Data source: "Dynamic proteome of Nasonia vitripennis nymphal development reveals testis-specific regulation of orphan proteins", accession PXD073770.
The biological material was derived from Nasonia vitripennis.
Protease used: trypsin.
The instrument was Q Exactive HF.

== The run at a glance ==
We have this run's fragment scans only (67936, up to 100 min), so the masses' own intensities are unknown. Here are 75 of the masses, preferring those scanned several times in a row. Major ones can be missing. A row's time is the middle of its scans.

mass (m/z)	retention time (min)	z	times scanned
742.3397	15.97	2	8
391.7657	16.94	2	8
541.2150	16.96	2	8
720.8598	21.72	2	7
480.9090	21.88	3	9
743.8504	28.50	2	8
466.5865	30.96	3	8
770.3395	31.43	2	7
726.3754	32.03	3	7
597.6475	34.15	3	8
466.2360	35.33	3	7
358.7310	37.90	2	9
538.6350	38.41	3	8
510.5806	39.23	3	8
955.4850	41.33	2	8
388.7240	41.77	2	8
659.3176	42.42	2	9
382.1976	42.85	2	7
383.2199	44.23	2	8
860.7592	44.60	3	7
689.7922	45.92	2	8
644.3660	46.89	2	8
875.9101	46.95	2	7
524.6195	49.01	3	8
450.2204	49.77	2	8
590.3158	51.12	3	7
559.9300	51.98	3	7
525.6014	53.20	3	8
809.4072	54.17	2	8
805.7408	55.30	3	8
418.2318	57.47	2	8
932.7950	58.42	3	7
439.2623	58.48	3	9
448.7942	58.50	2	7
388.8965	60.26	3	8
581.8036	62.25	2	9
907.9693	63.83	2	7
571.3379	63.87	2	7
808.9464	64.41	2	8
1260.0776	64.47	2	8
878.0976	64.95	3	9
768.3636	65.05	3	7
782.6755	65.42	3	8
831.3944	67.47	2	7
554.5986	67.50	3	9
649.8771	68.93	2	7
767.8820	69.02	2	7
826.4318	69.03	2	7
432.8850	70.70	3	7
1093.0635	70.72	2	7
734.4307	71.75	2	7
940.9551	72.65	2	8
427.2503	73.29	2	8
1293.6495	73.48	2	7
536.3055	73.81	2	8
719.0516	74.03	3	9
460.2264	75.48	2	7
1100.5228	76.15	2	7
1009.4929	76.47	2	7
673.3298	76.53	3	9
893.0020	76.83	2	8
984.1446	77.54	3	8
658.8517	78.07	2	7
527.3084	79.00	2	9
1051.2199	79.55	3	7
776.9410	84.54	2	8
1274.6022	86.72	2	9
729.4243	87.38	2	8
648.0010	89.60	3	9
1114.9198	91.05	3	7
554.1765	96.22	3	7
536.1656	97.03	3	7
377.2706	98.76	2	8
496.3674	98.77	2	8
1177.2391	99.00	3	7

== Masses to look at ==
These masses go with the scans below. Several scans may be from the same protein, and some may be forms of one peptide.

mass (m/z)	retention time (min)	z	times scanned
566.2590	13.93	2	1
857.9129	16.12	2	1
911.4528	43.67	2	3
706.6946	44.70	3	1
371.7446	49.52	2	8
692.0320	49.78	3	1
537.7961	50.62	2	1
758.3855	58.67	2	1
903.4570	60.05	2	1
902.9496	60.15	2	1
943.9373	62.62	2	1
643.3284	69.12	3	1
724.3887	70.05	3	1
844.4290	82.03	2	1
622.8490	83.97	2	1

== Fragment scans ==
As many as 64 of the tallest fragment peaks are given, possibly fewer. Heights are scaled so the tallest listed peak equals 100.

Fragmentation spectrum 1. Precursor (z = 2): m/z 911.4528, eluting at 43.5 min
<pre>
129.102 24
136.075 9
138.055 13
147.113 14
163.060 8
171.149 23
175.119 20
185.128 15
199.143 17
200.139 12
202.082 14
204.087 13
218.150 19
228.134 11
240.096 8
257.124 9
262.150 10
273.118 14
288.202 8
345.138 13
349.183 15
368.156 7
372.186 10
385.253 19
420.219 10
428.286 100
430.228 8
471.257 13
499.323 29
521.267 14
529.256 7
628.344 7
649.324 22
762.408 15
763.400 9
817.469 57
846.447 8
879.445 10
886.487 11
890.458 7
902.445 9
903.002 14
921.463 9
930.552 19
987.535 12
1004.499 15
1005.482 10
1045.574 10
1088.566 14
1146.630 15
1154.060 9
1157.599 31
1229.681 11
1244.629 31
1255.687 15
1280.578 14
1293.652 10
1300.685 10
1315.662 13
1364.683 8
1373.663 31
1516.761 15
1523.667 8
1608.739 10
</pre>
Top hit: ALINEEM(ox)NQIQTASSR with an M+1 precursor
P(correct): 0.99
Next best: none
From: V-type proton ATPase subunit a (100121052, A0A7M7QJ33)
Peak assignments: y1 +R = 175.119; y2 +S = 262.150; y3 +S = 349.183; y4 +A = 420.219; y5 +T = 521.267; y6 +Q = 649.324; y7 +I = 762.408; y8 +Q = 890.458; y9 +N = 1004.499; y11 +EM(ox) = 1280.578; y13 +NE = 1523.667; b2 +AL = 185.128

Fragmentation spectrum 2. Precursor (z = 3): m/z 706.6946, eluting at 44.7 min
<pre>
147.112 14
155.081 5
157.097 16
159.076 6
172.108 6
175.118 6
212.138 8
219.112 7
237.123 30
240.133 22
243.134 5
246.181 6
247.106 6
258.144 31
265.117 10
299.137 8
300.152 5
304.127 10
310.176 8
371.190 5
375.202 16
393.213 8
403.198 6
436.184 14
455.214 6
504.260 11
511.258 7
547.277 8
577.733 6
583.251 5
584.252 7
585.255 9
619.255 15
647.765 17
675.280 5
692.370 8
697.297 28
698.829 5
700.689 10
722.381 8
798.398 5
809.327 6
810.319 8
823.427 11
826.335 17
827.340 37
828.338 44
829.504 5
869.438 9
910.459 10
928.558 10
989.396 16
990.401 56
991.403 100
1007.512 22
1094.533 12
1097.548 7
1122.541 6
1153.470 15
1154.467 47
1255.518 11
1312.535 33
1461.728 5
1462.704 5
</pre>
Top hit: QASLEKPLEDPSTGNQIYK
P(correct): 0.90
Next best: none
From: V-type proton ATPase subunit a (100121052, A0A7M7QJ33)
Peak assignments: y1 +K = 147.112; y2 +Y = 310.176; y6 = 722.381; y7 +T = 823.427; y8 +S = 910.459; y9 +P = 1007.512; y9++ = 504.260; y10 +D = 1122.541; y13 +PLE = 1461.728; b10-NH3 = 1094.533; b10-H2O++ = 547.277; a2 = 172.108; precursor-H2O+++ = 700.689
Probable co-eluting peptide: VGTYYENFC(cam)EK [z=2] - b2 = 157.097; b3 = 258.144; y3 = 436.184; y4 = 583.251; y5 = 697.297; y6 = 826.335; y7 = 989.396

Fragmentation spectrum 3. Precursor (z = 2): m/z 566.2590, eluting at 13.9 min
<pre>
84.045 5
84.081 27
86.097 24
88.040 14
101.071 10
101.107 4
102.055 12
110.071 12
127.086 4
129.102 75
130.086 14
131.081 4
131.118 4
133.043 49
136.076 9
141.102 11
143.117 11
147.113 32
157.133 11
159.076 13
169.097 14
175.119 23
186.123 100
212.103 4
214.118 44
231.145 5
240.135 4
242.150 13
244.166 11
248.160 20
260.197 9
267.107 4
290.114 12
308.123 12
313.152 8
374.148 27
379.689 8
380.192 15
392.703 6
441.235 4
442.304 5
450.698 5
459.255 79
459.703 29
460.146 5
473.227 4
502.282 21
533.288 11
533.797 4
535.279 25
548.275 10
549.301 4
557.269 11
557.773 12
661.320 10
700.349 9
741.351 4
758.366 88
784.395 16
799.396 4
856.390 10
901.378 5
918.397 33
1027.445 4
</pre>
Top hit: NVC(cam)PSDPNTK
P(correct): 0.99
Next best: none
From: Sulfotransferase domain-containing protein (100116480, A0A7M7GCU1)
Peak assignments: y1 +K = 147.113; y2 +T = 248.160; y4 +PN = 459.255; y6 +SD = 661.320; y7 +P = 758.366; y7++ = 379.689; y8 +C(cam) = 918.397; y8++ = 459.703; b2 +NV = 214.118; b3 +C(cam) = 374.148; y1-H2O = 129.102; y1-NH3 = 130.086; y8-NH3 = 901.378; y8-H2O++ = 450.698; a2 = 186.123; int(PN) = 212.103; int(PNT) = 313.152; int(C(cam)PSD) = 460.146; imm. K-NH3 = 84.081; imm. D = 88.040; imm. K = 101.107; imm. C(cam) = 133.043

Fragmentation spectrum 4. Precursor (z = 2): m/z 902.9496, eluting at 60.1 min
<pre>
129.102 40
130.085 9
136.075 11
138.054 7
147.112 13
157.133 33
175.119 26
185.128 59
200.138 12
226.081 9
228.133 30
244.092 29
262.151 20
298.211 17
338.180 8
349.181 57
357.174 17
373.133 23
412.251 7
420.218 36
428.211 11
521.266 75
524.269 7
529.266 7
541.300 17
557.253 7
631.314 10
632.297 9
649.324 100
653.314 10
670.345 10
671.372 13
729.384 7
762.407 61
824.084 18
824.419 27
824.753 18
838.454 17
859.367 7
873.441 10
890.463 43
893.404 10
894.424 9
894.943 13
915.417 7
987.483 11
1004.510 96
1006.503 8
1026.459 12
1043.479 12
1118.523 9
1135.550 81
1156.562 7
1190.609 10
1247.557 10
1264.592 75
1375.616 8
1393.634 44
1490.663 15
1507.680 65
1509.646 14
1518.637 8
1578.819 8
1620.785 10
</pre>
Top hit: ALINEEMNQIQTASSR
P(correct): 0.99
Next best: none
From: V-type proton ATPase subunit a (100121052, A0A7M7QJ33)
Peak assignments: y1 +R = 175.119; y2 +S = 262.151; y3 +S = 349.181; y4 +A = 420.218; y5 +T = 521.266; y6 +Q = 649.324; y7 +I = 762.407; y8 +Q = 890.463; y9 +N = 1004.510; y10 +M = 1135.550; y11 +E = 1264.592; y12 +E = 1393.634; y13 +N = 1507.680; b2 +AL = 185.128; b3 +I = 298.211; b4 +N = 412.251; b5 +E = 541.300; b6 +E = 670.345; b8 +MN = 915.417; b9 +Q = 1043.479; b10 +I = 1156.562; y6-H2O = 631.314; y6-NH3 = 632.297; y8-NH3 = 873.441; y9-NH3 = 987.483; y10-NH3 = 1118.523; y11-NH3 = 1247.557; y12-H2O = 1375.616; b5-NH3 = 524.269; b6-NH3 = 653.314; b9-NH3 = 1026.459; a2 = 157.133; precursor-NH3++ = 894.424; int(IN-CO) = 200.138; int(NE-H2O) = 226.081; int(IN) = 228.133; int(NE) = 244.092; int(INE) = 357.174; int(NEE) = 373.133

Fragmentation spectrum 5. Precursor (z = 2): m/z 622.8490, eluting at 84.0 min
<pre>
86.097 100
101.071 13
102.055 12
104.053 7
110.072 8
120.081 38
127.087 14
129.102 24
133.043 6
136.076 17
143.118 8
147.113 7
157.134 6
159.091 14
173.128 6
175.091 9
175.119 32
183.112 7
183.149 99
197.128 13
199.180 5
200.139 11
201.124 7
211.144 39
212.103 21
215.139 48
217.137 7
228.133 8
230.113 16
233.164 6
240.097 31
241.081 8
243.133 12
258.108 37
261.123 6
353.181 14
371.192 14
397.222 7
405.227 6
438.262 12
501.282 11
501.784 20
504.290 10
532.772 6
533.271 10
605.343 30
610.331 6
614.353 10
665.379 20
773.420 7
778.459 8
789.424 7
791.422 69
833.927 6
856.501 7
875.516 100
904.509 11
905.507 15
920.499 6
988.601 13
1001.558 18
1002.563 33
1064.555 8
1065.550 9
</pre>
Top hit: ELPIWTVMVR with an M+1 precursor
P(correct): 0.99
Next best: none
From: V-type proton ATPase subunit a (100121052, A0A7M7QJ33)
Peak assignments: y1 +R = 175.119; y3 +MV = 405.227; y4 +V = 504.290; y5 +T = 605.343; y6 +W = 791.422; y7 +I = 904.509; y8 +P = 1001.558; y8++ = 501.282; b2 +EL = 243.133; a1 = 102.055; a2 = 215.139; int(PIW) = 397.222; imm. L/I = 86.097; imm. M = 104.053; imm. W = 159.091; y8++ iso1 = 501.784; y7 iso1 = 905.507; y8 iso1 = 1002.563

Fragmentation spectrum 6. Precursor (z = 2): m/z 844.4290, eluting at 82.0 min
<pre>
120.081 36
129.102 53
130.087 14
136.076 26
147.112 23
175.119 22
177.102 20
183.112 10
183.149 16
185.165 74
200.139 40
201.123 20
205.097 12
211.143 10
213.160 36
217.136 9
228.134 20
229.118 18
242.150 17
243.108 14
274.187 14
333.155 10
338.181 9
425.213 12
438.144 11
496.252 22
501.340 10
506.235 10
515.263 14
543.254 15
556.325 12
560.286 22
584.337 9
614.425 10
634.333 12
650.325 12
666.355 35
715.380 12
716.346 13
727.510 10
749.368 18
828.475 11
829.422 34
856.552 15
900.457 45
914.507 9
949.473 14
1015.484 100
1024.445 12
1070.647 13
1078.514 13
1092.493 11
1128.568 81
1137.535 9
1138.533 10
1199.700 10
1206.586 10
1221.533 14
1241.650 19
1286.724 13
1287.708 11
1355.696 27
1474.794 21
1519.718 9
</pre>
Top hit: GFQNLIDAYGIASYR
P(correct): 0.99
Next best: none
From: V-type proton ATPase subunit a (100121052, A0A7M7QJ33)
Peak assignments: y1 +R = 175.119; y2 +Y = 338.181; y3 +S = 425.213; y4 +A = 496.252; y6 +GI = 666.355; y7 +Y = 829.422; y8 +A = 900.457; y9 +D = 1015.484; y10 +I = 1128.568; y11 +L = 1241.650; y12 +N = 1355.696; b2 +GF = 205.097; b3 +Q = 333.155; b5 +NL = 560.286; b5-NH3 = 543.254; a2 = 177.102; int(NL-CO) = 200.139; int(ID-CO) = 201.123; int(NL) = 228.134; int(ID) = 229.118; int(GIA) = 242.150; int(QN) = 243.108; imm. F = 120.081; imm. Y = 136.076

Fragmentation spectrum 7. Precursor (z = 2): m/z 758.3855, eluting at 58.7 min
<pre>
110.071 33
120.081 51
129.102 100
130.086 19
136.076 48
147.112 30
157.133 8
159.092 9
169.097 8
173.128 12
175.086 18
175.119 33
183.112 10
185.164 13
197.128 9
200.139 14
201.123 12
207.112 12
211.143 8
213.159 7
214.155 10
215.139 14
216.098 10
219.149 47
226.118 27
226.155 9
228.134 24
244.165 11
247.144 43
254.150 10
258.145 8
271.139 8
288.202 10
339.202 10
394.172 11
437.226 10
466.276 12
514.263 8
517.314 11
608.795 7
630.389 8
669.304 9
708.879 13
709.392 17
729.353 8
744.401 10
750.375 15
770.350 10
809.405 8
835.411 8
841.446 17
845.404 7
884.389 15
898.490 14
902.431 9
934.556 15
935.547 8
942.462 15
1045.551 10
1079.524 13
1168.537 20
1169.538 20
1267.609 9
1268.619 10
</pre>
Top hit: VFVGNLNTFQC(cam)SK with an M+2 precursor
P(correct): 0.99
Next best: none
From: RRM domain-containing protein (A0A7M7LVG5)
Peak assignments: y1 +K = 147.112; y3 +C(cam)S = 394.172; y5 +FQ = 669.304; y6 +T = 770.350; y7 +N = 884.389; y10 +GNL = 1168.537; y11 +V = 1267.609; b2 +VF = 247.144; b7 = 744.401; y1-H2O = 129.102; y1-NH3 = 130.086; a2 = 219.149; int(VGN) = 271.139; imm. F = 120.081; y10 iso1 = 1169.538; y11 iso1 = 1268.619

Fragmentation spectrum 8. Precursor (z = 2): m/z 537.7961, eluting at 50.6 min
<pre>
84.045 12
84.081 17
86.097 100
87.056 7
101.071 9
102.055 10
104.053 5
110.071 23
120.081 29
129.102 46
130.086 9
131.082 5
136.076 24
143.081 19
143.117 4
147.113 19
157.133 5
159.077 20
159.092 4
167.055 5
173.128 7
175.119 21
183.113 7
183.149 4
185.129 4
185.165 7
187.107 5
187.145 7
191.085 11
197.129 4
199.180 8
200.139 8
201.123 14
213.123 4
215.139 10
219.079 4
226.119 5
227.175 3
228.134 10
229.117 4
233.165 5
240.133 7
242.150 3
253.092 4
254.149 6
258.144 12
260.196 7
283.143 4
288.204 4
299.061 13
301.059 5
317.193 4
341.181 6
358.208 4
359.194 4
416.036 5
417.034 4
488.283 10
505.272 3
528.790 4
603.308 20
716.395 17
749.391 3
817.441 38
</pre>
Top hit: TGVTLDEALR
P(correct): 0.90
Next best: none
From: Mitochondrial import inner membrane translocase subunit Tim16 (100117106, A0A7M7G4Z6)
Peak assignments: y1 +R = 175.119; y2 +L = 288.204; y4 +EA = 488.283; y5 +D = 603.308; y6 +L = 716.395; y7 +T = 817.441; b2 +TG = 159.077; b3 +V = 258.144; b4 +T = 359.194; b3-H2O = 240.133; b4-H2O = 341.181; a2 = 131.082; precursor-H2O++ = 528.790; imm. E-H2O = 84.045; imm. L/I = 86.097; imm. E = 102.055

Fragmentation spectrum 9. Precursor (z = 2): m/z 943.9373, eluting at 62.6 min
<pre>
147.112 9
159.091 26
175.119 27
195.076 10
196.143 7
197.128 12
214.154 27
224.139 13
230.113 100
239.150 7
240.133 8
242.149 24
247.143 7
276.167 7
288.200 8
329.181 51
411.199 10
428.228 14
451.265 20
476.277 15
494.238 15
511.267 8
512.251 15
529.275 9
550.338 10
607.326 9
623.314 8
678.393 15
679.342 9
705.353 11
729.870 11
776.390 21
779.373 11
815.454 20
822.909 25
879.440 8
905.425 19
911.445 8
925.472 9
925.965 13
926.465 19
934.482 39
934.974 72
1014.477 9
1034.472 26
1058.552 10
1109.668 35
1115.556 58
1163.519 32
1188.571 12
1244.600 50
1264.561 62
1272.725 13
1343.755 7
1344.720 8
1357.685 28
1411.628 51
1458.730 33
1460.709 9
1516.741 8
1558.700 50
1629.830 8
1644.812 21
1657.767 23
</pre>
Top hit: TQVFFTEEEANDSITR
P(correct): 0.90
Next best: none
From: V-type proton ATPase subunit a (100121052, A0A7M7QJ33)
Peak assignments: y1 +R = 175.119; y2 +T = 276.167; y4 +SI = 476.277; y6 +ND = 705.353; y7 +A = 776.390; y8 +E = 905.425; y9 +E = 1034.472; y10 +E = 1163.519; y11 +T = 1264.561; y13 +FF = 1558.700; y14 +V = 1657.767; b2 +TQ = 230.113; b3 +V = 329.181; b5 +FF = 623.314

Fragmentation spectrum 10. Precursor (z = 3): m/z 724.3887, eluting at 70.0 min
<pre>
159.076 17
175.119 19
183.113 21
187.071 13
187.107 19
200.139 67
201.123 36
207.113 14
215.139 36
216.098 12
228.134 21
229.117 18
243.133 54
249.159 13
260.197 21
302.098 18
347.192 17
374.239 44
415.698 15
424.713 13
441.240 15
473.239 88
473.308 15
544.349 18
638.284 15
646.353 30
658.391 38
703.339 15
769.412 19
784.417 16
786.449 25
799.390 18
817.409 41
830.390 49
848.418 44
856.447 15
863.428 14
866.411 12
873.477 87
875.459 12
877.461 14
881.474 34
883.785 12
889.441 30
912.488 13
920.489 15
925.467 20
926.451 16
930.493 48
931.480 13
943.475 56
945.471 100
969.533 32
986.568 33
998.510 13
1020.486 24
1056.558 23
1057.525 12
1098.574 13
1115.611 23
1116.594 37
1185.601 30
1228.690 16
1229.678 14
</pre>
Top hit: IEKTENDILELSQNAVNLK
P(correct): 0.99
Next best: none
From: V-type proton ATPase subunit a (100121052, A0A7M7QJ33)
Peak assignments: y2 +LK = 260.197; y3 +N = 374.239; y4 +V = 473.308; y5 +A = 544.349; y6 +N = 658.391; y7 +Q = 786.449; y8 +S = 873.477; y9 +L = 986.568; y10 +E = 1115.611; y11 +L = 1228.690; b2 +IE = 243.133; b7 = 830.390; b7++ = 415.698; b8 +I = 943.475; b9 +L = 1056.558; b10 +E = 1185.601; y7-NH3 = 769.412; y8-NH3 = 856.447; y9-NH3 = 969.533; y10-NH3 = 1098.574; b8-H2O = 925.467; b8-NH3 = 926.451; a2 = 215.139; int(LS-H2O) = 183.113; int(NL-CO) = 200.139; int(LS) = 201.123; int(SQ) = 216.098; int(NL) = 228.134; int(DI) = 229.117; int(KTEN) = 473.239
Probable co-eluting peptide: SVIPEKDVTFLPPITQM(ox)DK [z=3] - b2 = 187.107; y5 = 638.284; y7 = 848.418; y8 = 945.471; b10 = 1116.594; b11 = 1229.678

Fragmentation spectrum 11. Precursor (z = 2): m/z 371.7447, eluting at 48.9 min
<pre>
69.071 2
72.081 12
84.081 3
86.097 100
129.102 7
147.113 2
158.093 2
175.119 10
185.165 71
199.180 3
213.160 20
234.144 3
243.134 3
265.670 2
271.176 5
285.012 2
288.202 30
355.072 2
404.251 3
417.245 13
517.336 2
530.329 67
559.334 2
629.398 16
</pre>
Top hit: no peptide assigned

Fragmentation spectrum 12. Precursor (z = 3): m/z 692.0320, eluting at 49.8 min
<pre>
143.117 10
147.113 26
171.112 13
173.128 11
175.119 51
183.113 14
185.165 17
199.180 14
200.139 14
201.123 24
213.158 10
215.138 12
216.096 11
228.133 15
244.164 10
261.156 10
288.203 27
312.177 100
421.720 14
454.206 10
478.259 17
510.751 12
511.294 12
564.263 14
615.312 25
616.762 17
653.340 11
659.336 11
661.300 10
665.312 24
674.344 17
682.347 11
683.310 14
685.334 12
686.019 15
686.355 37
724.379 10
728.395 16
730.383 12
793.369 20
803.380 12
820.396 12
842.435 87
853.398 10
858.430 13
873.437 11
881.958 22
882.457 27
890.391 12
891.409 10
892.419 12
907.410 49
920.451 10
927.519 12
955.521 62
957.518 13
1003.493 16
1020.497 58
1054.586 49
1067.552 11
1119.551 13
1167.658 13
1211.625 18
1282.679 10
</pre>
Top hit: TRLEDLNLVLNQTHDHR
P(correct): 0.99
Next best: none
From: V-type proton ATPase subunit a (100121052, A0A7M7QJ33)
Peak assignments: y1 +R = 175.119; y2 +H = 312.177; y4 +HD = 564.263; y5 +T = 665.312; y6 +Q = 793.369; y7 +N = 907.410; y7++ = 454.206; y8 +L = 1020.497; y8++ = 510.751; y9 +V = 1119.551; y12++ +LNL = 730.383; b5 = 615.312; b6 +L = 728.395; b7 +N = 842.435; b7++ = 421.720; b8 +L = 955.521; b8++ = 478.259; b9 +V = 1054.586; b10 +L = 1167.658; b15++ = 881.958; y7-NH3 = 890.391; b15-NH3++ = 873.437; a8 = 927.519; precursor-H2O+++ = 686.019; precursor-NH3+++ = 686.355; int(LV-CO) = 185.165; int(LN-CO) = 200.139; int(LV) = 213.158; int(LN) = 228.133; b15++ iso1 = 882.457

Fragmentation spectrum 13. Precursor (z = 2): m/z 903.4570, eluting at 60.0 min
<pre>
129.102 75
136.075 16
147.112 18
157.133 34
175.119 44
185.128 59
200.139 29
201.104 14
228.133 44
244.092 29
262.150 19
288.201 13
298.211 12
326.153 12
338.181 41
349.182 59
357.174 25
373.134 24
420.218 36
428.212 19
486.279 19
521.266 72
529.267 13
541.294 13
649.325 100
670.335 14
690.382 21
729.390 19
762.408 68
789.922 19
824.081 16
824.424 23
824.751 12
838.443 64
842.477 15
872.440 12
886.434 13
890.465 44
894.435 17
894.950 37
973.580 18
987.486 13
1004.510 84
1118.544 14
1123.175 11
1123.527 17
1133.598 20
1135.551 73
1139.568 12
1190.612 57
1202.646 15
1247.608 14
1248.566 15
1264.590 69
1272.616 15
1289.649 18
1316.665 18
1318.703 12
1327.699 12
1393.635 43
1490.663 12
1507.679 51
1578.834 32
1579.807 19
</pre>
Top hit: ALINEEMNQIQTASSR with an M+1 precursor
P(correct): 0.90
Next best: none
From: V-type proton ATPase subunit a (100121052, A0A7M7QJ33)
Peak assignments: y1 +R = 175.119; y2 +S = 262.150; y3 +S = 349.182; y4 +A = 420.218; y5 +T = 521.266; y6 +Q = 649.325; y7 +I = 762.408; y8 +Q = 890.465; y9 +N = 1004.510; y10 +M = 1135.551; y11 +E = 1264.590; y12 +E = 1393.635; y13 +N = 1507.679; b2 +AL = 185.128; b3 +I = 298.211; b5 +NE = 541.294; b6 +E = 670.335; y9-NH3 = 987.486; a2 = 157.133; precursor-NH3++ = 894.435; int(IN-CO) = 200.139; int(IN) = 228.133; int(NE) = 244.092; int(INE) = 357.174; int(NEE) = 373.134

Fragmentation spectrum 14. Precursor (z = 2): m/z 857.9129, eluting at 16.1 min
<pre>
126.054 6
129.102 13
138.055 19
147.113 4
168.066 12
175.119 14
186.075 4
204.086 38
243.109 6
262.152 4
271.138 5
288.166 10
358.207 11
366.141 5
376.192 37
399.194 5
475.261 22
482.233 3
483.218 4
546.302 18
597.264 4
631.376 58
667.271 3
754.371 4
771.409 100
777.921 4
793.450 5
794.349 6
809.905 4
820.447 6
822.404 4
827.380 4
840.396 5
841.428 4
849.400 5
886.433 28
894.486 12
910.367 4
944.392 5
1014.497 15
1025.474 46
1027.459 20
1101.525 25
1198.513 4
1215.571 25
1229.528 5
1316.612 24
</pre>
Top hit: VGNQTNSQDPQAVNSR
P(correct): 0.99
Next best: none
From: RRM domain-containing protein (A0A7M7LVG5)
Peak assignments: y1 +R = 175.119; y2 +S = 262.152; y3 +N = 376.192; y4 +V = 475.261; y5 +A = 546.302; y7 +PQ = 771.409; y8 +D = 886.433; y9 +Q = 1014.497; y10 +S = 1101.525; y11 +N = 1215.571; y12 +T = 1316.612; b3 +VGN = 271.138; b4 +Q = 399.194; b9 = 944.392; y7-NH3 = 754.371; b5-H2O = 482.233; b5-NH3 = 483.218; b6-NH3 = 597.264; a2 = 129.102; precursor-NH3++ = 849.400; int(NQ) = 243.109

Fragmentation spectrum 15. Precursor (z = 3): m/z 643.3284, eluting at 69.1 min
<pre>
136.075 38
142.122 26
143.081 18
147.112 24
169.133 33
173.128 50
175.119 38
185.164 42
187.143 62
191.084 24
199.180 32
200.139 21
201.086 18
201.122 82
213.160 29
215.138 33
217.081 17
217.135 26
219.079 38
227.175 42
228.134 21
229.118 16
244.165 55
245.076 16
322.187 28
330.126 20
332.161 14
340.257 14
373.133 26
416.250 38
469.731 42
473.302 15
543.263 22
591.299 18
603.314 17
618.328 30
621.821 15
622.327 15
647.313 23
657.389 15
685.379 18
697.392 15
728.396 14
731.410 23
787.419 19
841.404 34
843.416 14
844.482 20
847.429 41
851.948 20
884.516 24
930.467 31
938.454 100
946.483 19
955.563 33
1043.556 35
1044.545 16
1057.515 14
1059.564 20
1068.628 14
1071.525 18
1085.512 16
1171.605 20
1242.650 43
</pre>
Top hit: LTDEQVAQLSDHLSFPK
P(correct): 0.99
Next best: none
From: Sulfotransferase domain-containing protein (100116480, A0A7M7GCU1)
Peak assignments: y1 +K = 147.112; y2 +P = 244.165; y6 = 728.396; y8 +SD = 930.467; y9 +L = 1043.556; y10 +Q = 1171.605; y11 +A = 1242.650; y11++ = 621.821; b2 +LT = 215.138; a2 = 187.143; y11++ iso1 = 622.327

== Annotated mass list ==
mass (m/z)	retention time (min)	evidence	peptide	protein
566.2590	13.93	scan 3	NVC(cam)PSDPNTK	Sulfotransferase domain-containing protein (A0A7M7GCU1)
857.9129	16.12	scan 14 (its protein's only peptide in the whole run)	VGNQTNSQDPQAVNSR	RRM domain-containing protein (A0A7M7LVG5) (rests on one peptide)
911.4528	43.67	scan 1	ALINEEM(ox)NQIQTASSR with an M+1 precursor	V-type proton ATPase subunit a (A0A7M7QJ33)
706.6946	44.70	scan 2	QASLEKPLEDPSTGNQIYK	V-type proton ATPase subunit a (A0A7M7QJ33)
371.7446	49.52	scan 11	unlabelled	-
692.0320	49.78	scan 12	TRLEDLNLVLNQTHDHR	V-type proton ATPase subunit a (A0A7M7QJ33)
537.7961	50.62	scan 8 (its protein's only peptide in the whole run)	TGVTLDEALR	Mitochondrial import inner membrane translocase subunit Tim16 (A0A7M7G4Z6) (rests on one peptide)
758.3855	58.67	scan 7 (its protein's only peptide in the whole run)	VFVGNLNTFQC(cam)SK with an M+2 precursor	RRM domain-containing protein (A0A7M7LVG5) (rests on one peptide)
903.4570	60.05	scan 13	ALINEEMNQIQTASSR with an M+1 precursor	V-type proton ATPase subunit a (A0A7M7QJ33)
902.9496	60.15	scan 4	ALINEEMNQIQTASSR	V-type proton ATPase subunit a (A0A7M7QJ33)
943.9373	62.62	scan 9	TQVFFTEEEANDSITR	V-type proton ATPase subunit a (A0A7M7QJ33)
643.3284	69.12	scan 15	LTDEQVAQLSDHLSFPK	Sulfotransferase domain-containing protein (A0A7M7GCU1)
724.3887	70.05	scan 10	IEKTENDILELSQNAVNLK	V-type proton ATPase subunit a (A0A7M7QJ33)
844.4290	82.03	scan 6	GFQNLIDAYGIASYR	V-type proton ATPase subunit a (A0A7M7QJ33)
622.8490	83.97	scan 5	ELPIWTVMVR with an M+1 precursor	V-type proton ATPase subunit a (A0A7M7QJ33)

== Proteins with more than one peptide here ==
- Scans 1, 2, 4, 5, 6, 9, 10, 12 and 13: 7 peptides of V-type proton ATPase subunit a (100121052, A0A7M7QJ33). These scans cover residues 102-120, 136-167, 201-219, 265-281, 291-300 and 375-389 of its 843 residues.
- Scans 3 and 15: 2 peptides of Sulfotransferase domain-containing protein (100116480, A0A7M7GCU1). These scans cover residues 240-256 and 273-282 of its 326 residues.
- Scans 7 and 14: 2 peptides of RRM domain-containing protein (A0A7M7LVG5). These scans cover residues 18-46 of its 424 residues.